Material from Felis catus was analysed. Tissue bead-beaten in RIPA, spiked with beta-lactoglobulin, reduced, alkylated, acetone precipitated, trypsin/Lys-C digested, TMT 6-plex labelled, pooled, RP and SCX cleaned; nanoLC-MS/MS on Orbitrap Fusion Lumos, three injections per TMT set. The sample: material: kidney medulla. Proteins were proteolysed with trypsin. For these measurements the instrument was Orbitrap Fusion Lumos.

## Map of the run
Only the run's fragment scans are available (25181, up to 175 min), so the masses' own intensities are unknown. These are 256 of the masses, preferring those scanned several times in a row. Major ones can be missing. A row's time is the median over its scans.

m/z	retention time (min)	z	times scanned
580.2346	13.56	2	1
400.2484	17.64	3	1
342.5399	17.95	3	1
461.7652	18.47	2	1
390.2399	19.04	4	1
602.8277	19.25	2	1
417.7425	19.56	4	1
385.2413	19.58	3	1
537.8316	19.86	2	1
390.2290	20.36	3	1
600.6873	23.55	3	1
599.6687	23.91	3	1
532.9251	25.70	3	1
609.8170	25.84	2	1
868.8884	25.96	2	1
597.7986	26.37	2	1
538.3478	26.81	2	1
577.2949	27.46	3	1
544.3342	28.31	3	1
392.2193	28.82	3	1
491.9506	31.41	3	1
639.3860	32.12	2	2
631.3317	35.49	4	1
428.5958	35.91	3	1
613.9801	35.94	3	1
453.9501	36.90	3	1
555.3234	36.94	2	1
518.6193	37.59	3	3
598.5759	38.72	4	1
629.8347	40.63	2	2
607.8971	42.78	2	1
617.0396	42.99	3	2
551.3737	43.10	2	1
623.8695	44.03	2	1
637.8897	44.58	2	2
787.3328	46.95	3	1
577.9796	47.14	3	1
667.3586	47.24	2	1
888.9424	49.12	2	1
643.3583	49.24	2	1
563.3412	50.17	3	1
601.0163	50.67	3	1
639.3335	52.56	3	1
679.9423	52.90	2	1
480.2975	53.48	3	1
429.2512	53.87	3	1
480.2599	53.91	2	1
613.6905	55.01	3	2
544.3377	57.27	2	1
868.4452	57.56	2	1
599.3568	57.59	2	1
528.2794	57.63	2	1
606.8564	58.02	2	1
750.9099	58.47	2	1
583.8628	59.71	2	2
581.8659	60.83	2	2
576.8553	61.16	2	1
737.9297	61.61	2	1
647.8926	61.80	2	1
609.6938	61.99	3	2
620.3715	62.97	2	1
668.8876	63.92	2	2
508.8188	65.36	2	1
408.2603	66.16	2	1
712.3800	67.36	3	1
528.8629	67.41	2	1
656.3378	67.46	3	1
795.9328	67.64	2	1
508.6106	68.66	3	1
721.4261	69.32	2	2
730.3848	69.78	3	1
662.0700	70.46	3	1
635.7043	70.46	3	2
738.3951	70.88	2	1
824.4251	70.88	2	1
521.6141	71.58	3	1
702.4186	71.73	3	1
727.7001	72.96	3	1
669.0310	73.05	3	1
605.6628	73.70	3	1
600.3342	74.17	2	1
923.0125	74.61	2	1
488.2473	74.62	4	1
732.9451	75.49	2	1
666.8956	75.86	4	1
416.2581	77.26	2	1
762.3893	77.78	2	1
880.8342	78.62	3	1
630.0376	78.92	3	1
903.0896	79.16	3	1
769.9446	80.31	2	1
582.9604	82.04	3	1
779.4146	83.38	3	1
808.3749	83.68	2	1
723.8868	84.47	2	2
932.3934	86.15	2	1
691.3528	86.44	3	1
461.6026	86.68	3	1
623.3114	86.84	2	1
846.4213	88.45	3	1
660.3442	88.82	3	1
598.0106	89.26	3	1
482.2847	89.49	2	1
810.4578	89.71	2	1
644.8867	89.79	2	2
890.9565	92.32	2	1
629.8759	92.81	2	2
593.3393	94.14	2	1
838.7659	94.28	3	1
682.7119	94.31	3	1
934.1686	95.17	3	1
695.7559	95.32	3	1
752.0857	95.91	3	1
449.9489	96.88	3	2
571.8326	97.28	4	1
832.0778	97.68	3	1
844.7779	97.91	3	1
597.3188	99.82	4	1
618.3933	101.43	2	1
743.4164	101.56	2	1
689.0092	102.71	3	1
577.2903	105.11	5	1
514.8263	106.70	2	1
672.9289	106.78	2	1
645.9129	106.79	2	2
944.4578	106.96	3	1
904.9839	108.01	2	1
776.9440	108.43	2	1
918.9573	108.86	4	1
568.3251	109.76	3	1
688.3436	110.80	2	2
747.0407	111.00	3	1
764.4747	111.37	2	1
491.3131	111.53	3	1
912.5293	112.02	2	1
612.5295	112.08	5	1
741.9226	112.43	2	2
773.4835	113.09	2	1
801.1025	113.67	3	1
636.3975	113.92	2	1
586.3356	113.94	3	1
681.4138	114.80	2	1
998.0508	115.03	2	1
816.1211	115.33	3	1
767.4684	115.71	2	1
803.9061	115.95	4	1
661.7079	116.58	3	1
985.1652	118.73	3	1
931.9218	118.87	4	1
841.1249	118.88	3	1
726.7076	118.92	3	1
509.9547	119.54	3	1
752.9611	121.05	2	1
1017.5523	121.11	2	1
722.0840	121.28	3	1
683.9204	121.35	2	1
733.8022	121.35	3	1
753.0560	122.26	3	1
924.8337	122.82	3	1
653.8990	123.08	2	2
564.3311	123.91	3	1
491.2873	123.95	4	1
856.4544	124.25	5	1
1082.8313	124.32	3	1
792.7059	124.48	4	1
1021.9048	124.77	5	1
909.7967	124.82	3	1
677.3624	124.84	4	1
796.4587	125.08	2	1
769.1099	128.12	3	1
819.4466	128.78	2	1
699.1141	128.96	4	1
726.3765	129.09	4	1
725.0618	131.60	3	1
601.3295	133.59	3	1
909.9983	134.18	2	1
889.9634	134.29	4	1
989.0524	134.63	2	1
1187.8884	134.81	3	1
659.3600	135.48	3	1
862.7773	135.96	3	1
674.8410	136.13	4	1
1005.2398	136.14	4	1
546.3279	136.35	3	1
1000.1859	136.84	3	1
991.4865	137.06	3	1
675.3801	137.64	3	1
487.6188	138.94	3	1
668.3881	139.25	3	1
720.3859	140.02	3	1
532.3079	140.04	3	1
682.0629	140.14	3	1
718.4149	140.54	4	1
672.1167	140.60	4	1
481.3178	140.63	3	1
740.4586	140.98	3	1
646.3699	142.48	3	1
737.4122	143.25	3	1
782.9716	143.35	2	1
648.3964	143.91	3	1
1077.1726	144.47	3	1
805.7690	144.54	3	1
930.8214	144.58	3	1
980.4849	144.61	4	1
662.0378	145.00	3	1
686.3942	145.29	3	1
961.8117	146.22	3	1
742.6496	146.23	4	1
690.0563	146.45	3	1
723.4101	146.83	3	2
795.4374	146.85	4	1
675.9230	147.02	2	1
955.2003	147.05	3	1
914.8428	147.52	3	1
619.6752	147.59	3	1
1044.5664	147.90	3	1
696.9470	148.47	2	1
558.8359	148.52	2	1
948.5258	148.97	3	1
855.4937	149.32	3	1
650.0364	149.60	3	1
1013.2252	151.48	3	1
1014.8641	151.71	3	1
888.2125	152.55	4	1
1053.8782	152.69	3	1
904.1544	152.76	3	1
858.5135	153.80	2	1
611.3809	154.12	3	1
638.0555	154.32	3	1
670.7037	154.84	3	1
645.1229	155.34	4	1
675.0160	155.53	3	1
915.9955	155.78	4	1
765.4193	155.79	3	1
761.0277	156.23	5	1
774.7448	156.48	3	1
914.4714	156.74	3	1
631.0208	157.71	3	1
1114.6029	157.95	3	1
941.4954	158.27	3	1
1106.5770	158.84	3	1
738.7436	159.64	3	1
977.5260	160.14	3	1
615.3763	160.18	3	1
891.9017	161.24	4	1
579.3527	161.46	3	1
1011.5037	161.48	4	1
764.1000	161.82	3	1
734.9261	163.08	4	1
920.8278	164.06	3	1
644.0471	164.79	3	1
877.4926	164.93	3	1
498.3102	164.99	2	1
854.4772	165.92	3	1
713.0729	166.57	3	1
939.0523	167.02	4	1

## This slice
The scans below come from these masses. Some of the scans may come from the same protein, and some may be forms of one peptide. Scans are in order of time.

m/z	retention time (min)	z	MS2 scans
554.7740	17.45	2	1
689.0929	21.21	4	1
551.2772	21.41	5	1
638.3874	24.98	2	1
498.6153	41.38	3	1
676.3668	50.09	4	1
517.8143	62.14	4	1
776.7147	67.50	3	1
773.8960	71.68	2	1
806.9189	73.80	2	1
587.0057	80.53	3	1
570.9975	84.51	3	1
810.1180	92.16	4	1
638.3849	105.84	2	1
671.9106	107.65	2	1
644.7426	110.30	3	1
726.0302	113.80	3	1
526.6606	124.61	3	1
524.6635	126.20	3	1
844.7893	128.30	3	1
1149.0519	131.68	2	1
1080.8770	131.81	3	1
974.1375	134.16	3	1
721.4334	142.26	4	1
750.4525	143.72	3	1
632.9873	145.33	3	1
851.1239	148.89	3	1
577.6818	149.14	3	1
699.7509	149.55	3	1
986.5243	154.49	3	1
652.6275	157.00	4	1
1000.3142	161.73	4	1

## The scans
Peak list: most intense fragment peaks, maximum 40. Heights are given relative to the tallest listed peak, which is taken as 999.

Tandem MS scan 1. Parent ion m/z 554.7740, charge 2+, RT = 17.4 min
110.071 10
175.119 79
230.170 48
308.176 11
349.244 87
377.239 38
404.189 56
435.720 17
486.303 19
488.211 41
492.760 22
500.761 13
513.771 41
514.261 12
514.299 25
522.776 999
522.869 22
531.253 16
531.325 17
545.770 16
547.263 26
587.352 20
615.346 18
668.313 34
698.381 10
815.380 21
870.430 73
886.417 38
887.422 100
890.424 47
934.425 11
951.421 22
Match: [TMT6plex]-FHTM[Oxidation]GDR (0.98)
Source protein: Inter-alpha-trypsin inhibitor heavy chain 4 (ITIH4, A0ABI7XZM6)
Fragment matches: immonium H = 110.071; y(1) = 175.119; intact tag = 230.170; a(1) = 349.244; b(1) = 377.239; a(2) = 486.303; b(2) = 514.299; precursor-CH4SO²⁺ = 522.776; y(5)-CH4SO = 531.253; precursor-H2O²⁺ = 545.770; a(3) = 587.352; b(3) = 615.346; y(6)-CH4SO = 668.313; b(4)-CH4SO = 698.381; b(6)-CH4SO = 870.430; b(6) = 934.425

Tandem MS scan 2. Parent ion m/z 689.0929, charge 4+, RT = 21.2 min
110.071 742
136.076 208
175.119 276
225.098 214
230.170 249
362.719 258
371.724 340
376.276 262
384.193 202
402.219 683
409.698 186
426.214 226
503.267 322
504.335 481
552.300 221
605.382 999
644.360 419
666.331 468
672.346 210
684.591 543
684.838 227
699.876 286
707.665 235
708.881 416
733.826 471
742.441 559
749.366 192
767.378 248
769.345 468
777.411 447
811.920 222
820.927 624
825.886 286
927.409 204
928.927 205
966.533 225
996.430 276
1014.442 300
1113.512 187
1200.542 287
Match: [TMT6plex]-GN[Deamidated]TYTC[Carbamidomethyl]SVSHEALHSHHTQK[TMT6plex] (0.98)
Source protein: Ig-like domain-containing protein (A0ABI7Y1J8)
Fragment matches: immonium H = 110.071; immonium Y = 136.076; internal SH = 225.098; intact tag = 230.170; y(4)-H2O²⁺ = 362.719; y(4)²⁺ = 371.724; y(1) = 376.276; b(2) = 402.219; b(3) = 503.267; y(2) = 504.335; y(7)²⁺ = 552.300; y(3) = 605.382; y(9)²⁺ = 644.360; b(4) = 666.331; precursor-H2O⁴⁺ = 684.591; precursor-NH3⁴⁺ = 684.838; y(10)-H2O²⁺ = 699.876; y(10)²⁺ = 708.881; b(11)²⁺ = 733.826; y(4) = 742.441; b(5)-H2O = 749.366; b(5) = 767.378; b(12)²⁺ = 769.345; y(11)²⁺ = 777.411; y(12)-H2O²⁺ = 811.920; y(12)²⁺ = 820.927; b(13)²⁺ = 825.886; b(6) = 927.409; b(15)-H2O²⁺ = 928.927; y(6) = 966.533; b(7)-H2O = 996.430; b(7) = 1014.442; b(8) = 1113.512; b(9) = 1200.542

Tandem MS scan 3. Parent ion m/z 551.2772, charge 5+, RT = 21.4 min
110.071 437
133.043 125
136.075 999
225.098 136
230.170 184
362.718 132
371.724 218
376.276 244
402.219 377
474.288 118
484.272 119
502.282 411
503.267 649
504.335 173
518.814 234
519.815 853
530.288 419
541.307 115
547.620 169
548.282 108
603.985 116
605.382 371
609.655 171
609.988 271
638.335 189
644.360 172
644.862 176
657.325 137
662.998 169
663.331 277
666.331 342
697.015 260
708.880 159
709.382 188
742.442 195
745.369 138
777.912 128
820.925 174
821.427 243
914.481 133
Against scan 2, the neutral mass is about 0.99 Da lighter. Shared peaks include that scan's y(1), y(2), y(3), y(4), y(4)²⁺, y(9)²⁺, y(10)²⁺ and y(12)²⁺. Moved by the same mass: that scan's b(3) to 502.282.
Match: [TMT6plex]-GNTYTC[Carbamidomethyl]SVSHEALHSHHTQK[TMT6plex] (0.99)
Source protein: Ig-like domain-containing protein (A0ABI7Y1J8)
Fragment matches: immonium H = 110.071; immonium C(cam) = 133.043; immonium Y = 136.075; internal SH = 225.098; intact tag = 230.170; y(4)-H2O²⁺ = 362.718; y(4)²⁺ = 371.724; y(1) = 376.276; a(3) = 474.288; b(3)-H2O = 484.272; b(3) = 502.282; y(2) = 504.335; y(12)³⁺ = 547.620; y(3) = 605.382; y(14)³⁺ = 609.655; y(14)³⁺ isotope = 609.988; y(9)²⁺ = 644.360; y(9)²⁺ isotope = 644.862; y(15)³⁺ = 662.998; y(15)³⁺ isotope = 663.331; y(10)²⁺ = 708.880; y(10)²⁺ isotope = 709.382; y(4) = 742.442; y(12)²⁺ = 820.925; y(12)²⁺ isotope = 821.427

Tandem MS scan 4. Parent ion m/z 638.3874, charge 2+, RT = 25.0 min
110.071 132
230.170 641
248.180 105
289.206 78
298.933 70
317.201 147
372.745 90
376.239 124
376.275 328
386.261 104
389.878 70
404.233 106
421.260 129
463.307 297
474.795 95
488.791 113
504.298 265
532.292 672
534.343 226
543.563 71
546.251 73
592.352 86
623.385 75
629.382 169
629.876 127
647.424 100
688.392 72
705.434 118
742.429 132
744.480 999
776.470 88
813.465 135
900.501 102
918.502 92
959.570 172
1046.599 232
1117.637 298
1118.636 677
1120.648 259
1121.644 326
Match: [TMT6plex]-SSQPLASK[TMT6plex] (0.99)
Source protein: High mobility group protein HMG-I/HMG-Y (HMGA1, A0ABI8AAX5)
Fragment matches: intact tag = 230.170; a(1) = 289.206; b(1) = 317.201; y(5)²⁺ = 372.745; a(2) = 376.239; y(1) = 376.275; b(2) = 404.233; y(2) = 463.307; a(3) = 504.298; b(3) = 532.292; y(3) = 534.343; precursor-H2O²⁺ = 629.382; precursor-NH3²⁺ = 629.876; y(4) = 647.424; b(5) = 742.429; y(5) = 744.480; b(6) = 813.465; b(7) = 900.501; y(7) = 959.570

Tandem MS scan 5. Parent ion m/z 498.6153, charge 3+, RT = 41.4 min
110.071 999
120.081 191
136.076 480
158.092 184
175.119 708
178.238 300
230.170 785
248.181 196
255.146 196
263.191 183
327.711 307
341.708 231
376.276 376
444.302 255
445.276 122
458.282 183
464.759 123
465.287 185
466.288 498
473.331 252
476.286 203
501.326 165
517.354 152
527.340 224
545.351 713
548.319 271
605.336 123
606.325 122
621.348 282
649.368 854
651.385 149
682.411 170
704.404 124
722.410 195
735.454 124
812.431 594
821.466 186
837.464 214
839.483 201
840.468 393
Match: [TMT6plex]-ITTHYTIYPR (0.99)
Source protein: Electron transfer flavoprotein-ubiquinone oxidoreductase (ETFDH, U5Q9M7)
Fragment matches: immonium H = 110.071; immonium Y = 136.076; y(1)-NH3 = 158.092; y(1) = 175.119; intact tag = 230.170; y(2)-NH3 = 255.146; b(4)²⁺ = 341.708; b(2) = 444.302; b(6)-H2O²⁺ = 464.759; a(3) = 517.354; b(3)-H2O = 527.340; b(3) = 545.351; y(4) = 548.319; y(5) = 649.368; b(4) = 682.411; y(6) = 812.431

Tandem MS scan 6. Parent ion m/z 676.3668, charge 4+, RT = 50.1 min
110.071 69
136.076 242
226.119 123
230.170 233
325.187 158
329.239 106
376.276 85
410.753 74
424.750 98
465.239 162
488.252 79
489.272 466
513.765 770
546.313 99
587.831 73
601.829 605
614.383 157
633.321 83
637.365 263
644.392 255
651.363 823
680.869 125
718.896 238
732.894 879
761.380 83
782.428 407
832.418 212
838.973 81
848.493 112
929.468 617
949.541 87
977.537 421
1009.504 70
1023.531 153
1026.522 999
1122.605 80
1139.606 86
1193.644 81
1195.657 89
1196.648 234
Match: AK[TMT6plex]GQPHEPQVYVLPPAQEELSR (0.99)
Source protein: a variant or close relative of Ig-like domain-containing protein (A0ABI7Y1J8)
Fragment matches: immonium H = 110.071; immonium Y = 136.076; internal QP = 226.119; intact tag = 230.170; internal PQV = 325.187; b(6)²⁺ = 424.750; y(8)²⁺ = 465.239; internal PQVY = 488.252; b(7)²⁺ = 489.272; y(9)²⁺ = 513.765; b(9)²⁺ = 601.829; b(4) = 614.383; y(5) = 633.321; b(10)²⁺ = 651.363; b(11)²⁺ = 732.894; y(6) = 761.380; b(12)²⁺ = 782.428; y(7) = 832.418; b(13)²⁺ = 838.973; b(6) = 848.493; y(8) = 929.468; a(7) = 949.541; b(7) = 977.537; y(9)-NH3 = 1009.504; y(9) = 1026.522; y(10) = 1139.606

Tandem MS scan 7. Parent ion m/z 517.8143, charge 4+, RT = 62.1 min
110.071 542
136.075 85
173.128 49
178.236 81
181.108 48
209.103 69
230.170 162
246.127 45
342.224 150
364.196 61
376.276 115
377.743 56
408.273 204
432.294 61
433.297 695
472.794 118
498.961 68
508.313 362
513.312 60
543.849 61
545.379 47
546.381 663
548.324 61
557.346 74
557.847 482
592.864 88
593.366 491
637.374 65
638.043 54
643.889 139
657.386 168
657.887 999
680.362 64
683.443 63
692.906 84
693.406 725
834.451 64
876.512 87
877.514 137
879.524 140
Match: [TMT6plex]-K[TMT6plex]LDEAVAEAHLGK[TMT6plex] (0.99)
Source protein: S-adenosyl-L-homocysteine hydrolase NAD binding domain-containing protein (AHCY, A0ABI7Z0G6)
Fragment matches: immonium H = 110.071; internal AH-CO = 181.108; internal AH = 209.103; intact tag = 230.170; y(4)²⁺ = 342.224; y(1) = 376.276; y(5)²⁺ = 377.743; b(3)²⁺ = 408.273; y(2) = 433.297; b(4)²⁺ = 472.794; b(5)²⁺ = 508.313; precursor-H2O⁴⁺ = 513.312; y(3) = 546.381; b(6)²⁺ = 557.847; b(7)²⁺ = 593.366; b(8)²⁺ = 657.887; y(4) = 683.443; b(9)²⁺ = 693.406

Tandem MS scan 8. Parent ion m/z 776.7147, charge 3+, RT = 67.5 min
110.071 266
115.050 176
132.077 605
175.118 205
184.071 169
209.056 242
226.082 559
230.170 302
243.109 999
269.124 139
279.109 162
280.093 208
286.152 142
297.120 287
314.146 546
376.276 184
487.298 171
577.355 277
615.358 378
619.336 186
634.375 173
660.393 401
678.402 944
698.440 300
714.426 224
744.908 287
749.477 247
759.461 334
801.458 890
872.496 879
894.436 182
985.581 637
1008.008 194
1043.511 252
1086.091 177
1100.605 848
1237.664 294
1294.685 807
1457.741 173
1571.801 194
Match: unassigned

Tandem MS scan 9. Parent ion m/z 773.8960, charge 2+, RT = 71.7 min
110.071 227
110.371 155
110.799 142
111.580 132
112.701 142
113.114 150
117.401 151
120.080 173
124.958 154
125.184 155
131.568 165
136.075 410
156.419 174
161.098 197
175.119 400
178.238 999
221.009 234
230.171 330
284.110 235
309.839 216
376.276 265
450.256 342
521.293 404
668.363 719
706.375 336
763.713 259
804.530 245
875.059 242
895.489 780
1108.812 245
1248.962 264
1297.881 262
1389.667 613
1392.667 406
Match: [TMT6plex]-GYAFVQYANER (0.80)
Source protein: RRM domain-containing protein (RALY, A0ABI8A8Z7), if the peptide is right
Fragment matches: immonium F = 120.080; immonium Y = 136.075; y(1) = 175.119; intact tag = 230.171; b(2) = 450.256; b(3) = 521.293; b(4) = 668.363; b(6) = 895.489

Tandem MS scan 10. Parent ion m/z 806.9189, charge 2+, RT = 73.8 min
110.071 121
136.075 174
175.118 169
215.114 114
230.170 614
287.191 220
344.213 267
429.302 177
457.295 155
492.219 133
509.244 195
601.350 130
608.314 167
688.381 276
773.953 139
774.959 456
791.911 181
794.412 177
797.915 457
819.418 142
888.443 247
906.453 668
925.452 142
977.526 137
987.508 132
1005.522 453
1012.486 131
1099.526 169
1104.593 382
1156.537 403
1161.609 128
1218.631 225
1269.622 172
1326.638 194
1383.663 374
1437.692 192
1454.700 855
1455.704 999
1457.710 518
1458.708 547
Match: [TMT6plex]-GGLGSSMSVVGGYGR (0.99)
Source protein: Keratin, type II cytoskeletal 8 (KRT8, A0ABI8AMH6) (or a close relative)
Fragment matches: immonium Y = 136.075; y(1) = 175.118; y(2)-NH3 = 215.114; intact tag = 230.170; b(1) = 287.191; b(2) = 344.213; a(3) = 429.302; b(3) = 457.295; y(5)-NH3 = 492.219; y(5) = 509.244; b(5) = 601.350; y(6) = 608.314; b(6) = 688.381; y(8) = 794.412; precursor-H2O²⁺ = 797.915; b(7) = 819.418; b(8)-H2O = 888.443; b(8) = 906.453; y(9) = 925.452; a(9) = 977.526; b(9)-H2O = 987.508; b(9) = 1005.522; y(10) = 1012.486; y(11) = 1099.526; b(10) = 1104.593; y(12) = 1156.537; b(11) = 1161.609; b(12) = 1218.631; y(13) = 1269.622; y(14) = 1326.638

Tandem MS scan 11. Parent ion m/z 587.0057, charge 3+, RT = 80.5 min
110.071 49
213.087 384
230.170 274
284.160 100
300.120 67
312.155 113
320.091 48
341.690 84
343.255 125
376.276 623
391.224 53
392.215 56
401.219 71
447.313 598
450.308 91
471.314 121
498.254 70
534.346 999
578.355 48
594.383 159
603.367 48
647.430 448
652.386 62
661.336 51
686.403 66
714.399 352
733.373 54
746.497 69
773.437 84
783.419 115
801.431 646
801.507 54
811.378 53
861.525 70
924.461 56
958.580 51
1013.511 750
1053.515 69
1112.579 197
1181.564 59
Match: [TMT6plex]-LQDQSPDVLSAK[TMT6plex] (0.99)
Source protein: Inter-alpha-trypsin inhibitor heavy chain 4 (ITIH4, A0ABI7XZM6)
Fragment matches: internal PD = 213.087; intact tag = 230.170; internal SPD = 300.120; internal PDV = 312.155; b(1) = 343.255; y(1) = 376.276; y(2) = 447.313; b(2) = 471.314; y(3) = 534.346; y(4) = 647.430; a(4) = 686.403; b(4) = 714.399; y(5) = 746.497; a(5) = 773.437; b(5)-H2O = 783.419; b(5) = 801.431; y(6) = 861.525; y(7) = 958.580; b(7) = 1013.511; b(8) = 1112.579

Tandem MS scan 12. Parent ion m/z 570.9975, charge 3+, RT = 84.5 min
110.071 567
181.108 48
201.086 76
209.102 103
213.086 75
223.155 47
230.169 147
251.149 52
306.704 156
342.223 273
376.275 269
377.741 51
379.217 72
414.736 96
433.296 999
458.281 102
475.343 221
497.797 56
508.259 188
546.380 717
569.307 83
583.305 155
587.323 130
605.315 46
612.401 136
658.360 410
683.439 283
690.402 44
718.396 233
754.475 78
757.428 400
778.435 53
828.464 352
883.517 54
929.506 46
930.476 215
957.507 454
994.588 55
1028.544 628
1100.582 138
Relative to scan 7, the neutral mass is about 357.26 Da lighter. Recurring here: that scan's y(1), y(2), y(3), y(4), y(4)²⁺ and y(5)²⁺.
Match: [TMT6plex]-LDEAVAEAHLGK[TMT6plex] (0.99)
Source protein: S-adenosyl-L-homocysteine hydrolase NAD binding domain-containing protein (AHCY, A0ABI7Z0G6)
Fragment matches: immonium H = 110.071; internal AH-CO = 181.108; internal EA = 201.086; internal AH = 209.102; internal HL-CO = 223.155; intact tag = 230.169; internal HL = 251.149; y(4)²⁺ = 342.223; y(1) = 376.275; y(5)²⁺ = 377.741; y(2) = 433.296; b(2) = 458.281; y(3) = 546.380; b(3)-H2O = 569.307; b(9)²⁺ = 583.305; b(3) = 587.323; b(4) = 658.360; y(4) = 683.439; y(5) = 754.475; b(5) = 757.428; b(6) = 828.464; y(6) = 883.517; b(7) = 957.507; b(8) = 1028.544

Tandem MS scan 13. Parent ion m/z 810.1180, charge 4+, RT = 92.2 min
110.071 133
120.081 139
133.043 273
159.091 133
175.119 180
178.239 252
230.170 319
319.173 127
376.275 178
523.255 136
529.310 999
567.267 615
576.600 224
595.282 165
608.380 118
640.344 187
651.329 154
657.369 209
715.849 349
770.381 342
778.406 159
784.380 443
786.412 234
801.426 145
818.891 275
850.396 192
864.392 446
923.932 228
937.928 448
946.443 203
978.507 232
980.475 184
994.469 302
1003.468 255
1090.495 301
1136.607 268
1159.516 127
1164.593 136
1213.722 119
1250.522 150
Match: [TMT6plex]-LEYGGQTWHEHC[Carbamidomethyl]FLC[Carbamidomethyl]SGC[Carbamidomethyl]EQPLGSR (0.99)
Source protein: LIM zinc-binding domain-containing protein (FHL3, A0ABI7Y877)
Fragment matches: immonium H = 110.071; immonium F = 120.081; immonium C(cam) = 133.043; immonium W = 159.091; y(1) = 175.119; intact tag = 230.170; y(3) = 319.173; b(11)³⁺ = 523.255; y(5) = 529.310; b(12)³⁺ = 576.600; y(6)-NH3 = 640.344; b(9)²⁺ = 651.329; y(6) = 657.369; b(10)²⁺ = 715.849; b(11)²⁺ = 784.380; y(7) = 786.412; b(12)²⁺ = 864.392; b(13)²⁺ = 937.928; y(8) = 946.443; b(7) = 978.507; b(14)²⁺ = 994.469; y(9) = 1003.468; y(10) = 1090.495; b(8) = 1164.593; y(11) = 1250.522

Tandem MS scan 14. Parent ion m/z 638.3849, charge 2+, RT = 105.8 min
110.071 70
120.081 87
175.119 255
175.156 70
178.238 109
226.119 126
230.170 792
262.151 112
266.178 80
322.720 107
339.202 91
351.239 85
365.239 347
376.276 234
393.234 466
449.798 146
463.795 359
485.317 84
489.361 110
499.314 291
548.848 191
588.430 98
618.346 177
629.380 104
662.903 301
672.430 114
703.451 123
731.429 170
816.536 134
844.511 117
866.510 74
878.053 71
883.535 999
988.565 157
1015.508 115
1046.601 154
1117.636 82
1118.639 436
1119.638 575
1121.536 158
Match: [TMT6plex]-YPQLLSGIR (0.99)
Source protein: S-adenosyl-L-homocysteine hydrolase NAD binding domain-containing protein (AHCY, A0ABI7Z0G6)
Fragment matches: y(1) = 175.119; intact tag = 230.170; internal PQL = 339.202; a(1) = 365.239; b(1) = 393.234; b(3) = 618.346; precursor-H2O²⁺ = 629.380; b(4) = 731.429; b(5) = 844.511; y(8)-NH3 = 866.510; y(8) = 883.535; b(7) = 988.565

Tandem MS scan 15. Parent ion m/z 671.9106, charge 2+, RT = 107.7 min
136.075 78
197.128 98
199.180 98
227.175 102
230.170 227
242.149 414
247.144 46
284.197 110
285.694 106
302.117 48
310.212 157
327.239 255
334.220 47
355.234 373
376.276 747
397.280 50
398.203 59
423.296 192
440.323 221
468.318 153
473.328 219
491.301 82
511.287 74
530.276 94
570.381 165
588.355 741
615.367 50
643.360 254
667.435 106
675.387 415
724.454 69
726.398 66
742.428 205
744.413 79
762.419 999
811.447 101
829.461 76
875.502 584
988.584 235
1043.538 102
Match: AGLLLLSSPDK[TMT6plex] (0.99)
Source protein: Inter-alpha-trypsin inhibitor heavy chain 4 (ITIH4, A0ABI7XZM6)
Fragment matches: internal LL-CO = 199.180; internal LL = 227.175; intact tag = 230.170; b(3) = 242.149; internal GLL = 284.197; a(4) = 327.239; b(4) = 355.234; y(1) = 376.276; internal GLLL = 397.280; a(5) = 440.323; b(5) = 468.318; y(2) = 491.301; y(3) = 588.355; y(4) = 675.387; y(5)-H2O = 744.413; y(5) = 762.419; y(6) = 875.502; y(7) = 988.584

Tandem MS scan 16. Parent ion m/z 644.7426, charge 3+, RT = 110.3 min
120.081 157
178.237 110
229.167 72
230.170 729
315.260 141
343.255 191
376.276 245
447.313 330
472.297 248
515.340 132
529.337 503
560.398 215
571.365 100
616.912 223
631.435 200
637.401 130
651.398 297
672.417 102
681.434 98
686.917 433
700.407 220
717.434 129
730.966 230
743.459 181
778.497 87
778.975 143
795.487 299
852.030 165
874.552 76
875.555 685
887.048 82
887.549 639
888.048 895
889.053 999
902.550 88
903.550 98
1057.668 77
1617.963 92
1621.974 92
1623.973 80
Match: [TMT6plex]-IEVEK[TMT6plex]PFAIAK[TMT6plex] (0.99)
Source protein: Peptidyl-prolyl cis-trans isomerase (PPIB, G3XEW6)
Fragment matches: immonium F = 120.081; intact tag = 230.170; a(1) = 315.260; b(1) = 343.255; y(1) = 376.276; y(2) = 447.313; b(2) = 472.297; b(5)²⁺ = 529.337; y(3) = 560.398; b(3) = 571.365; y(7)²⁺ = 616.912; y(4) = 631.435; b(7)²⁺ = 651.398; a(4) = 672.417; y(8)²⁺ = 681.434; b(8)²⁺ = 686.917; b(4) = 700.407; y(9)²⁺ = 730.966; b(9)²⁺ = 743.459; y(5) = 778.497; b(10)²⁺ = 778.975; y(10)²⁺ = 795.487; y(6) = 875.555; b(5) = 1057.668

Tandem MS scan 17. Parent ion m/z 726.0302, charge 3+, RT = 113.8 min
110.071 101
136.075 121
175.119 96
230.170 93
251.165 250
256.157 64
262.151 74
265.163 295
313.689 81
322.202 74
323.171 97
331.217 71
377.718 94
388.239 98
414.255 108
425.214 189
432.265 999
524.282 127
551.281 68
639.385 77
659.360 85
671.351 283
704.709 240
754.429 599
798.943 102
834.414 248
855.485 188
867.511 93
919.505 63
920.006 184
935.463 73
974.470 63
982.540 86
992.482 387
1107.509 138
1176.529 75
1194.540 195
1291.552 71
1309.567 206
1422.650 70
Match: [TMT6plex]-TTPPQLDSDGTYFVYSR (0.99)
Source protein: Ig-like domain-containing protein (A0ABI7Y1J8)
Fragment matches: immonium Y = 136.075; y(1) = 175.119; intact tag = 230.170; y(2) = 262.151; internal PPQ = 323.171; b(1) = 331.217; b(2)-H2O = 414.255; y(3) = 425.214; b(2) = 432.265; y(4) = 524.282; internal PPQLD = 551.281; y(5) = 671.351; b(5) = 754.429; y(6) = 834.414; b(6) = 867.511; y(7) = 935.463; y(8)-H2O = 974.470; b(7) = 982.540; y(8) = 992.482; y(9) = 1107.509; y(10)-H2O = 1176.529; y(10) = 1194.540; y(11)-H2O = 1291.552; y(11) = 1309.567; y(12) = 1422.650

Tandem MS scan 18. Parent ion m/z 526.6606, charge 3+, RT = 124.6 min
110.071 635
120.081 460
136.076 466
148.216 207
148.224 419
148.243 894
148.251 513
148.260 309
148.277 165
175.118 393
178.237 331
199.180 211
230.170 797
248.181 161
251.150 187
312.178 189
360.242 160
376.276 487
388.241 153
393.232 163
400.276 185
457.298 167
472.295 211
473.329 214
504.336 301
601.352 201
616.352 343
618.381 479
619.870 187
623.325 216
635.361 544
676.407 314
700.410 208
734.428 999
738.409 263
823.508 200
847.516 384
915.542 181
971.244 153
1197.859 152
Match: [TMT6plex]-ELYVILNQK[TMT6plex] (0.99)
Source protein: Vacuolar fusion protein CCZ1 homolog (CCZ1, A0ABI7WMH6)
Fragment matches: immonium Y = 136.076; intact tag = 230.170; y(1) = 376.276; b(2) = 472.295; y(2) = 504.336; y(3)-NH3 = 601.352; y(3) = 618.381; b(3) = 635.361; b(4) = 734.428; b(5) = 847.516

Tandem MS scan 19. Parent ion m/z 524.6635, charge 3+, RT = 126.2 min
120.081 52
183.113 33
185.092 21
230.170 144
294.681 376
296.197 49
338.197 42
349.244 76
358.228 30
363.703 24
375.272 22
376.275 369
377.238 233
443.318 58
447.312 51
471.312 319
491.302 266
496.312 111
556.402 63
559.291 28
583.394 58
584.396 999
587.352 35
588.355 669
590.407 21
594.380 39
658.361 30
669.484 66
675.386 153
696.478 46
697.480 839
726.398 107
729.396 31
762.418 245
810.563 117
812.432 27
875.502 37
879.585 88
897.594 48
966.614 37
Against scan 15, the neutral mass is about 229.16 Da heavier. Shared peaks include that scan's y(1), y(2), y(3), y(4), y(5) and y(6). Shifted by that mass: that scan's b(3) to 471.312, b(4) to 584.396, b(5) to 697.480.
Match: [TMT6plex]-AGLLLLSSPDK[TMT6plex] (0.99)
Source protein: Inter-alpha-trypsin inhibitor heavy chain 4 (ITIH4, A0ABI7XZM6)
Fragment matches: internal SP = 185.092; intact tag = 230.170; y(3)²⁺ = 294.681; y(4)²⁺ = 338.197; b(2) = 358.228; y(1) = 376.275; a(3) = 443.318; b(3) = 471.312; y(2) = 491.302; a(4) = 556.402; b(4) = 584.396; y(3) = 588.355; y(4)-NH3 = 658.361; a(5) = 669.484; y(4) = 675.386; b(5) = 697.480; y(5) = 762.418; b(6) = 810.563; y(6) = 875.502; b(7)-H2O = 879.585; b(7) = 897.594; b(8)-H2O = 966.614

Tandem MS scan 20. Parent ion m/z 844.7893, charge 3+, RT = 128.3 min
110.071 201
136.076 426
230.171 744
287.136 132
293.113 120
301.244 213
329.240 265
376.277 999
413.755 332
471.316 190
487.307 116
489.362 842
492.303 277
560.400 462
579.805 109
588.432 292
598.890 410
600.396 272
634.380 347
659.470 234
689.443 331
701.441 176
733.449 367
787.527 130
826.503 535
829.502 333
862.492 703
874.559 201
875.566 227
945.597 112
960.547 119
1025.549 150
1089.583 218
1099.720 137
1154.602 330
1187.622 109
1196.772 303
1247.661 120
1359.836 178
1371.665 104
Match: [TMT6plex]-VSALTQMESAC[Carbamidomethyl]VSIHEALK[TMT6plex] (0.99)
Source protein: GOLD domain-containing protein (TMED7, A0ABI7Y1Z9)
Fragment matches: immonium H = 110.071; intact tag = 230.171; a(1) = 301.244; b(1) = 329.240; y(1) = 376.277; y(5)²⁺ = 413.755; b(3) = 487.307; y(2) = 489.362; y(3) = 560.400; b(4) = 600.396; y(4) = 689.443; b(5) = 701.441; y(5) = 826.503; b(6) = 829.502; b(7) = 960.547; b(8) = 1089.583; b(10) = 1247.661

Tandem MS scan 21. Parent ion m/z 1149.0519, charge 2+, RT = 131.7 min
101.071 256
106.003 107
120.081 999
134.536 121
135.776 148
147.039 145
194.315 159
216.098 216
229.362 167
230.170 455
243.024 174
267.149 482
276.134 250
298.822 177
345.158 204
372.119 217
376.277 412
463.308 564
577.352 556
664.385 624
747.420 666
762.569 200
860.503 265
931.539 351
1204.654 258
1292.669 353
Match: none found

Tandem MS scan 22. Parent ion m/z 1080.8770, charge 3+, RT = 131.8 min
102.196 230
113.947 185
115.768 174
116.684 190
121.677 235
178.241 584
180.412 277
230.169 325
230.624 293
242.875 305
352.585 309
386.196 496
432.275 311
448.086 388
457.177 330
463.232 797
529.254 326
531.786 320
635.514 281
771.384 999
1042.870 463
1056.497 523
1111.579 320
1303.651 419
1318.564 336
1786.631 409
Match: [TMT6plex]-SHSTEPGMVLTLGQGDVGQLGLGENVMER (0.60)
Source protein: RCC1-like domain-containing protein (RCC1, A0ABI7ZWZ1), if the peptide is right
Fragment matches: intact tag = 230.169; b(5)²⁺ = 386.196; b(7)²⁺ = 463.232; b(5) = 771.384; b(8) = 1056.497

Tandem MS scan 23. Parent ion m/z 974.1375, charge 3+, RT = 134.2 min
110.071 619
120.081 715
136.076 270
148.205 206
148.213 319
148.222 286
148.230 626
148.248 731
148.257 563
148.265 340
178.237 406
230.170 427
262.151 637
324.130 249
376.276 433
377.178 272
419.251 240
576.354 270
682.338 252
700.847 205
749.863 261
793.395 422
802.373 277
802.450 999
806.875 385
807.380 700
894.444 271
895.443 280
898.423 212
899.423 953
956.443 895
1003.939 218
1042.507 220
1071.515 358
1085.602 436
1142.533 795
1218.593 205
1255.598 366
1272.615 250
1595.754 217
Match: FSSHVGGTLGQFYQGVLWGPPAAADDSR (0.90)
Source protein: Inter-alpha-trypsin inhibitor heavy chain 4 (ITIH4, A0ABI7XZM6)
Fragment matches: immonium H = 110.071; immonium F = 120.081; immonium Y = 136.076; y(2) = 262.151; y(3) = 377.178; y(8) = 802.373; y(9) = 899.423; y(10) = 956.443; b(11) = 1071.515; y(11) = 1142.533; b(12) = 1218.593; y(12) = 1255.598; b(25)²⁺ = 1272.615

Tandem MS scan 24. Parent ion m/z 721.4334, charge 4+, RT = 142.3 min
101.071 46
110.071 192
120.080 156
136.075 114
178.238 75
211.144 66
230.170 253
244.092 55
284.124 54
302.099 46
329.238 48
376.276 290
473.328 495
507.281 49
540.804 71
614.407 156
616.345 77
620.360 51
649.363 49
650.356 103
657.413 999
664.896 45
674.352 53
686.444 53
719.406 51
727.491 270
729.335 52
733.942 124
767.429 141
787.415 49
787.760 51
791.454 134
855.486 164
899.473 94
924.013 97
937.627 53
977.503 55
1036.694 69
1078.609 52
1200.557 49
Match: [TMT6plex]-VVSVLPIVHQDWLTGK[TMT6plex]EFK[TMT6plex] (0.99)
Source protein: a variant or close relative of Ig-like domain-containing protein (A0ABI7Y1J8)
Fragment matches: immonium Q = 101.071; immonium H = 110.071; immonium F = 120.080; intact tag = 230.170; b(1) = 329.238; y(1) = 376.276; b(4) = 614.407; y(11)³⁺ = 616.345; y(12)³⁺ = 649.363; y(14)³⁺ = 719.406; b(5) = 727.491; y(8)²⁺ = 733.942; y(9)²⁺ = 791.454; y(10)²⁺ = 855.486; y(11)²⁺ = 924.013; b(7) = 937.627; b(8) = 1036.694; y(14)²⁺ = 1078.609

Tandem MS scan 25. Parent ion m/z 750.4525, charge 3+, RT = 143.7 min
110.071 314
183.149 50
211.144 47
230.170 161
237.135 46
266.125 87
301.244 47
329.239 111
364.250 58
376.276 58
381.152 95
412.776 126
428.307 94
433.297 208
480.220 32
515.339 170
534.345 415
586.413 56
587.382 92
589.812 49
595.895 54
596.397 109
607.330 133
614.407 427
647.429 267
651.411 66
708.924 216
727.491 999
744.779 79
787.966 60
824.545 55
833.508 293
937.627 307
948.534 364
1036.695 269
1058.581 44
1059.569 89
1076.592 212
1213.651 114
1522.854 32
Against scan 24, this peptide measures about 633.37 Da lighter. The peaks in common include scan 24's b(1), b(4), b(5), b(7), b(8) and y(1). Shifted by that mass, divided by the ion's charge: that scan's y(11)²⁺ to 607.330 (y(8)²⁺ here).
Match: [TMT6plex]-VVSVLPIVHQDWLTGK[TMT6plex] (0.99)
Source protein: a variant or close relative of Ig-like domain-containing protein (A0ABI7Y1J8)
Fragment matches: immonium H = 110.071; internal LP-CO = 183.149; internal LP = 211.144; intact tag = 230.170; internal VH = 237.135; internal HQ = 266.125; a(1) = 301.244; b(1) = 329.239; y(1) = 376.276; internal HQD = 381.152; b(2) = 428.307; y(2) = 433.297; internal VHQD = 480.220; b(3) = 515.339; y(3) = 534.345; a(4) = 586.413; b(9)²⁺ = 587.382; b(4)-H2O = 596.397; y(8)²⁺ = 607.330; b(4) = 614.407; y(4) = 647.429; b(10)²⁺ = 651.411; b(11)²⁺ = 708.924; b(5) = 727.491; precursor-NH3³⁺ = 744.779; b(6) = 824.545; y(5) = 833.508; b(7) = 937.627; y(6) = 948.534; b(8) = 1036.695; y(7)-H2O = 1058.581; y(7)-NH3 = 1059.569; y(7) = 1076.592; y(8) = 1213.651; y(11) = 1522.854

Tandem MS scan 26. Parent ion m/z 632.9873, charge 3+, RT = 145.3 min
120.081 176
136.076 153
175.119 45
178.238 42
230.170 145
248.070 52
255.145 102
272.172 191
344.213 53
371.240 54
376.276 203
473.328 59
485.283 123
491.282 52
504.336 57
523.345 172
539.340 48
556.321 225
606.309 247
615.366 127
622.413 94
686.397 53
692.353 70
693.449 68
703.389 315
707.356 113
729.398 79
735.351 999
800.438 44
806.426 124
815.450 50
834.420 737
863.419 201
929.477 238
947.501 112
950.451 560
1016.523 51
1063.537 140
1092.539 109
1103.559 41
Match: [TMT6plex]-NFDEVISC[Carbamidomethyl]FANVPR (0.99)
Source protein: acetyl-CoA carboxylase (ACACB, A0ABI8AE72)
Fragment matches: immonium F = 120.081; y(1) = 175.119; intact tag = 230.170; internal SC[Carbamidomethyl] = 248.070; y(2)-NH3 = 255.145; y(2) = 272.172; b(1) = 344.213; y(3) = 371.240; y(4) = 485.283; b(2) = 491.282; y(5) = 556.321; b(3) = 606.309; y(6) = 703.389; a(4) = 707.356; b(4) = 735.351; a(5) = 806.426; b(5) = 834.420; y(7) = 863.419; b(6) = 947.501; y(8) = 950.451; b(7)-H2O = 1016.523; y(9) = 1063.537
Probable second peptide in the scan: [TMT6plex]-QELEAEYLAVFK[TMT6plex]/3 at m/z 633.36, with y(1) = 376.276; y(2) = 523.345; y(3) = 622.413; y(4) = 693.449; b(4) = 729.398; b(5) = 800.438; b(6) = 929.477; b(7) = 1092.539

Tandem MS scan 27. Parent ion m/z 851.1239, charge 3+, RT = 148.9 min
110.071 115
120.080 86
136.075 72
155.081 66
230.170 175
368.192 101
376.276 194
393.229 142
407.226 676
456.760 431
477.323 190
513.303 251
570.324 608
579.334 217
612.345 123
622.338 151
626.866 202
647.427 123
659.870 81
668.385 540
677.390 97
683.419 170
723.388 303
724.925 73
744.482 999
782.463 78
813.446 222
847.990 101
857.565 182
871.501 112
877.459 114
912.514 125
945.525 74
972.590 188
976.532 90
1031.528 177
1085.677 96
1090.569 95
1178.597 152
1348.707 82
Match: [TMT6plex]-SSFATPGVNIGLFC[Carbamidomethyl]STPAVALGR (0.90)
Source protein: Enoyl-CoA hydratase domain-containing protein 3, mitochondrial (ECHDC3, A0ABI7XWY7)
Fragment matches: immonium F = 120.080; intact tag = 230.170; b(4) = 622.338; y(7) = 683.419; b(5) = 723.388; y(9) = 871.501; b(7) = 877.459; b(8) = 976.532; y(10) = 1031.528; b(9) = 1090.569; y(11) = 1178.597; y(13) = 1348.707

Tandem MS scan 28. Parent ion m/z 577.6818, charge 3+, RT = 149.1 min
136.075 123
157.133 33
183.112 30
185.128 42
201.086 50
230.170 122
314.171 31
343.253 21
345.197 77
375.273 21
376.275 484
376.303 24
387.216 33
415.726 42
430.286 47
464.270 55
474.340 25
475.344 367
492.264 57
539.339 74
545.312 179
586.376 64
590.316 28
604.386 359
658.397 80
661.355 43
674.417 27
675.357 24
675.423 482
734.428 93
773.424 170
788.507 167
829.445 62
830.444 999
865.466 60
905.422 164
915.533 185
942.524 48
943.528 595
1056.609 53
Match: [TMT6plex]-SLDLDGIIAEVK[TMT6plex] (0.99)
Source protein: Keratin, type II cytoskeletal 8 (KRT8, A0ABI8AMH6) (or a close relative)
Fragment matches: internal IA-CO = 157.133; internal IA = 185.128; internal AE = 201.086; intact tag = 230.170; internal IAE = 314.171; y(1) = 376.275; b(2) = 430.286; y(2) = 475.344; b(3) = 545.312; y(3)-H2O = 586.376; y(3) = 604.386; b(4) = 658.397; y(4) = 675.423; b(5) = 773.424; y(5) = 788.507; b(6) = 830.444; a(7) = 915.533; b(7) = 943.528; b(8) = 1056.609

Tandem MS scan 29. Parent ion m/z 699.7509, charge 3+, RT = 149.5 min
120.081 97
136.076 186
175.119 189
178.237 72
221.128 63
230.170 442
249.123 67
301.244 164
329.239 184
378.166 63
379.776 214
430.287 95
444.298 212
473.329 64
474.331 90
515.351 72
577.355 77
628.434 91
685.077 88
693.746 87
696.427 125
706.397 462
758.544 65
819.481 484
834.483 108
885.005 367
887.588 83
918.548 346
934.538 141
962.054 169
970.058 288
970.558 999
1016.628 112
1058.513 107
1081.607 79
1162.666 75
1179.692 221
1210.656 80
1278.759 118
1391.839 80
Match: [TMT6plex]-VTFELVYEELLK[TMT6plex]R (0.99)
Source protein: Inter-alpha-trypsin inhibitor heavy chain 4 (ITIH4, A0ABI7XZM6)
Fragment matches: immonium F = 120.081; immonium Y = 136.076; y(1) = 175.119; internal TF-CO = 221.128; intact tag = 230.170; internal TF = 249.123; a(1) = 301.244; b(1) = 329.239; internal TFE = 378.166; y(4)²⁺ = 379.776; b(2) = 430.287; y(5)²⁺ = 444.298; y(2)-NH3 = 515.351; b(3) = 577.355; y(3)-NH3 = 628.434; precursor-H2O³⁺ = 693.746; y(9)²⁺ = 696.427; b(4) = 706.397; y(4) = 758.544; b(5) = 819.481; y(11)²⁺ = 834.483; y(12)²⁺ = 885.005; y(5) = 887.588; b(6) = 918.548; y(6) = 1016.628; b(7) = 1081.607; y(7)-NH3 = 1162.666; y(7) = 1179.692; b(8) = 1210.656; y(8) = 1278.759; y(9) = 1391.839

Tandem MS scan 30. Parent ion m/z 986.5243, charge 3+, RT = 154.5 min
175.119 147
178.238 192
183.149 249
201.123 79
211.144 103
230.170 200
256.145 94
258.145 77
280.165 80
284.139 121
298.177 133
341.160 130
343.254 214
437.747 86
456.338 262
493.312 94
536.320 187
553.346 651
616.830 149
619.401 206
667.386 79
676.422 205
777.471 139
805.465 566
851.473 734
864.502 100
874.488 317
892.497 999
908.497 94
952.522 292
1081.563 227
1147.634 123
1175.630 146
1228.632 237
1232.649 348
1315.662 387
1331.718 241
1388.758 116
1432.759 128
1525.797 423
Match: [TMT6plex]-LLYGESPWGVTPISFETPSNPPLAR (0.99)
Source protein: acetyl-CoA carboxylase (ACACB, A0ABI8AE72)
Fragment matches: y(1) = 175.119; internal PI-CO = 183.149; internal VT = 201.123; internal PI = 211.144; intact tag = 230.170; internal PW-CO = 256.145; internal GVT = 258.145; internal VTP-H2O = 280.165; internal PW = 284.139; internal VTP = 298.177; internal PWG = 341.160; b(1) = 343.254; b(2) = 456.338; y(5)-NH3 = 536.320; y(5) = 553.346; b(3) = 619.401; y(6) = 667.386; b(4) = 676.422; a(5) = 777.471; b(5) = 805.465; y(8) = 851.473; a(6) = 864.502; b(6)-H2O = 874.488; b(6) = 892.497; y(9) = 952.522; y(10) = 1081.563; a(8) = 1147.634; b(8) = 1175.630; y(11) = 1228.632; b(9) = 1232.649; y(12) = 1315.662; b(10) = 1331.718; b(11) = 1432.759; y(14) = 1525.797

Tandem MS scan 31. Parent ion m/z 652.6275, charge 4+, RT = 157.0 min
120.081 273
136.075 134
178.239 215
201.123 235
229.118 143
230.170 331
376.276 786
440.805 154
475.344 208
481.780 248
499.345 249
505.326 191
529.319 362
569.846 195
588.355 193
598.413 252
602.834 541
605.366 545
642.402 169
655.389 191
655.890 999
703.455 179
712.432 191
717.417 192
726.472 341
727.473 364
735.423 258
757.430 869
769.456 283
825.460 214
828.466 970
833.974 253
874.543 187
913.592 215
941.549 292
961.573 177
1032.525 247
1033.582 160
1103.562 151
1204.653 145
Match: [TMT6plex]-DAILDALENLTAEEFK[TMT6plex]K[TMT6plex] (0.99)
Source protein: PYD and CARD domain containing (PYCARD, A0ABI7YZT8)
Fragment matches: immonium F = 120.081; internal LD-CO = 201.123; internal LD = 229.118; intact tag = 230.170; y(1) = 376.276; y(3)²⁺ = 440.805; y(4)²⁺ = 505.326; b(3) = 529.319; y(5)²⁺ = 569.846; y(6)²⁺ = 605.366; b(4) = 642.402; y(7)²⁺ = 655.890; y(8)²⁺ = 712.432; b(5) = 757.430; y(9)²⁺ = 769.456; y(10)-NH3²⁺ = 825.460; b(6) = 828.466; y(10)²⁺ = 833.974; b(7) = 941.549

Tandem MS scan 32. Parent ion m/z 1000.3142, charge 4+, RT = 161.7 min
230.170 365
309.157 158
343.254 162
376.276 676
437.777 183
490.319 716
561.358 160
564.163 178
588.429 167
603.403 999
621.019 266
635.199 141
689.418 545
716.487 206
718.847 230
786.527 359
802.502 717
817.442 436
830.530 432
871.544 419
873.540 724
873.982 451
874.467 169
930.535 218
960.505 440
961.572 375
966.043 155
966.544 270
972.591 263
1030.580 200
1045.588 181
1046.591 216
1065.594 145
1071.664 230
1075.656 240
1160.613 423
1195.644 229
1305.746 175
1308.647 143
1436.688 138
Match: [TMT6plex]-LLLADEN[Deamidated]GHVGGINLLAAGAMAGVPAASLVTPADVIK[TMT6plex] (0.70); alternatively [TMT6plex]-LLLADENGHVGGIN[Deamidated]LLAAGAMAGVPAASLVTPADVIK[TMT6plex] (0.10)
Source protein: EF-hand domain-containing protein (SLC25A12, A0ABI7Z8B5), if the peptide is right
Fragment matches under the best match: intact tag = 230.170; b(1) = 343.254; y(1) = 376.276; y(3) = 588.429; b(14)²⁺ = 817.442; y(6) = 871.544; b(15)²⁺ = 873.982; b(17)²⁺ = 966.043; b(17)²⁺ isotope = 966.544; y(7) = 972.591; b(20)²⁺ = 1065.594; y(8) = 1071.664

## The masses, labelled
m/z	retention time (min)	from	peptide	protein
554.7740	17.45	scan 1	[TMT6plex]-FHTM[Oxidation]GDR	ITIH4
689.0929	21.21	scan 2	[TMT6plex]-GN[Deamidated]TYTC[Carbamidomethyl]SVSHEALHSHHTQK[TMT6plex]	Ig-like domain-containing protein (A0ABI7Y1J8)
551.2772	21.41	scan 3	[TMT6plex]-GNTYTC[Carbamidomethyl]SVSHEALHSHHTQK[TMT6plex]	Ig-like domain-containing protein (A0ABI7Y1J8)
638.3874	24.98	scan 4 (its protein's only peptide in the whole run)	[TMT6plex]-SSQPLASK[TMT6plex]	HMGA1 (rests on one peptide)
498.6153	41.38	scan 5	[TMT6plex]-ITTHYTIYPR	ETFDH
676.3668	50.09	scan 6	AK[TMT6plex]GQPHEPQVYVLPPAQEELSR	a variant or close relative of Ig-like domain-containing protein (A0ABI7Y1J8)
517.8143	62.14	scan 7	[TMT6plex]-K[TMT6plex]LDEAVAEAHLGK[TMT6plex]	AHCY
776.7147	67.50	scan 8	unknown	-
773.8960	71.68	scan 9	[TMT6plex]-GYAFVQYANER (uncertain)	RALY, if the peptide is right
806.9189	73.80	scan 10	[TMT6plex]-GGLGSSMSVVGGYGR	KRT8 (or a close relative)
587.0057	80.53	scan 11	[TMT6plex]-LQDQSPDVLSAK[TMT6plex]	ITIH4
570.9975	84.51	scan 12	[TMT6plex]-LDEAVAEAHLGK[TMT6plex]	AHCY
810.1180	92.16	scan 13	[TMT6plex]-LEYGGQTWHEHC[Carbamidomethyl]FLC[Carbamidomethyl]SGC[Carbamidomethyl]EQPLGSR	FHL3
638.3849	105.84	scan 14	[TMT6plex]-YPQLLSGIR	AHCY
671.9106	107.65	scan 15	AGLLLLSSPDK[TMT6plex]	ITIH4
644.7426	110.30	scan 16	[TMT6plex]-IEVEK[TMT6plex]PFAIAK[TMT6plex]	PPIB
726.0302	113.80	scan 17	[TMT6plex]-TTPPQLDSDGTYFVYSR	Ig-like domain-containing protein (A0ABI7Y1J8)
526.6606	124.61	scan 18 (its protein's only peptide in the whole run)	[TMT6plex]-ELYVILNQK[TMT6plex]	CCZ1 (rests on one peptide)
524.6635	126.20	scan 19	[TMT6plex]-AGLLLLSSPDK[TMT6plex]	ITIH4
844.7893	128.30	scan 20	[TMT6plex]-VSALTQMESAC[Carbamidomethyl]VSIHEALK[TMT6plex]	TMED7
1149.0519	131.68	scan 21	unknown	-
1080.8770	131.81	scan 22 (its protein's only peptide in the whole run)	[TMT6plex]-SHSTEPGMVLTLGQGDVGQLGLGENVMER (uncertain)	RCC1, if the peptide is right (rests on one peptide)
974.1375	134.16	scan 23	FSSHVGGTLGQFYQGVLWGPPAAADDSR	ITIH4
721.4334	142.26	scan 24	[TMT6plex]-VVSVLPIVHQDWLTGK[TMT6plex]EFK[TMT6plex]	a variant or close relative of Ig-like domain-containing protein (A0ABI7Y1J8)
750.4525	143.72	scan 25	[TMT6plex]-VVSVLPIVHQDWLTGK[TMT6plex]	a variant or close relative of Ig-like domain-containing protein (A0ABI7Y1J8)
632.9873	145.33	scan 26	[TMT6plex]-NFDEVISC[Carbamidomethyl]FANVPR	ACACB
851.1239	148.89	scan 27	[TMT6plex]-SSFATPGVNIGLFC[Carbamidomethyl]STPAVALGR	ECHDC3
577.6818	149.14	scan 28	[TMT6plex]-SLDLDGIIAEVK[TMT6plex]	KRT8 (or a close relative)
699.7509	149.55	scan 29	[TMT6plex]-VTFELVYEELLK[TMT6plex]R	ITIH4
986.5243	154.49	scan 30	[TMT6plex]-LLYGESPWGVTPISFETPSNPPLAR	ACACB
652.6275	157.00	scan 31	[TMT6plex]-DAILDALENLTAEEFK[TMT6plex]K[TMT6plex]	PYCARD
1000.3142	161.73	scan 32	[TMT6plex]-LLLADEN[Deamidated]GHVGGINLLAAGAMAGVPAASLVTPADVIK[TMT6plex] (uncertain)	SLC25A12, if the peptide is right

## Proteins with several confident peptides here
- Scans 1, 11, 15, 19, 23 and 29: 5 peptides of Inter-alpha-trypsin inhibitor heavy chain 4 (ITIH4, A0ABI7XZM6). These scans cover residues 195-207, 551-562, 681-687, 890-900 and 925-952 of its 988 residues.
- Scans 2, 3, 6, 17, 24 and 25: 5 peptides of Ig-like domain-containing protein (A0ABI7Y1J8) or of its close relatives.
- Scans 7, 12 and 14: 3 peptides of S-adenosyl-L-homocysteine hydrolase NAD binding domain-containing protein (AHCY, A0ABI7Z0G6). These scans cover residues 151-159 and 397-409 of its 440 residues.
- Scans 10 and 28: 2 peptides of Keratin, type II cytoskeletal 8 (KRT8, A0ABI8AMH6). These scans cover residues 87-101 and 298-309 of its 528 residues.
- Scans 26 and 30: 2 peptides of acetyl-CoA carboxylase (ACACB, A0ABI8AE72). These scans cover residues 619-643 and 1379-1392 of its 2456 residues.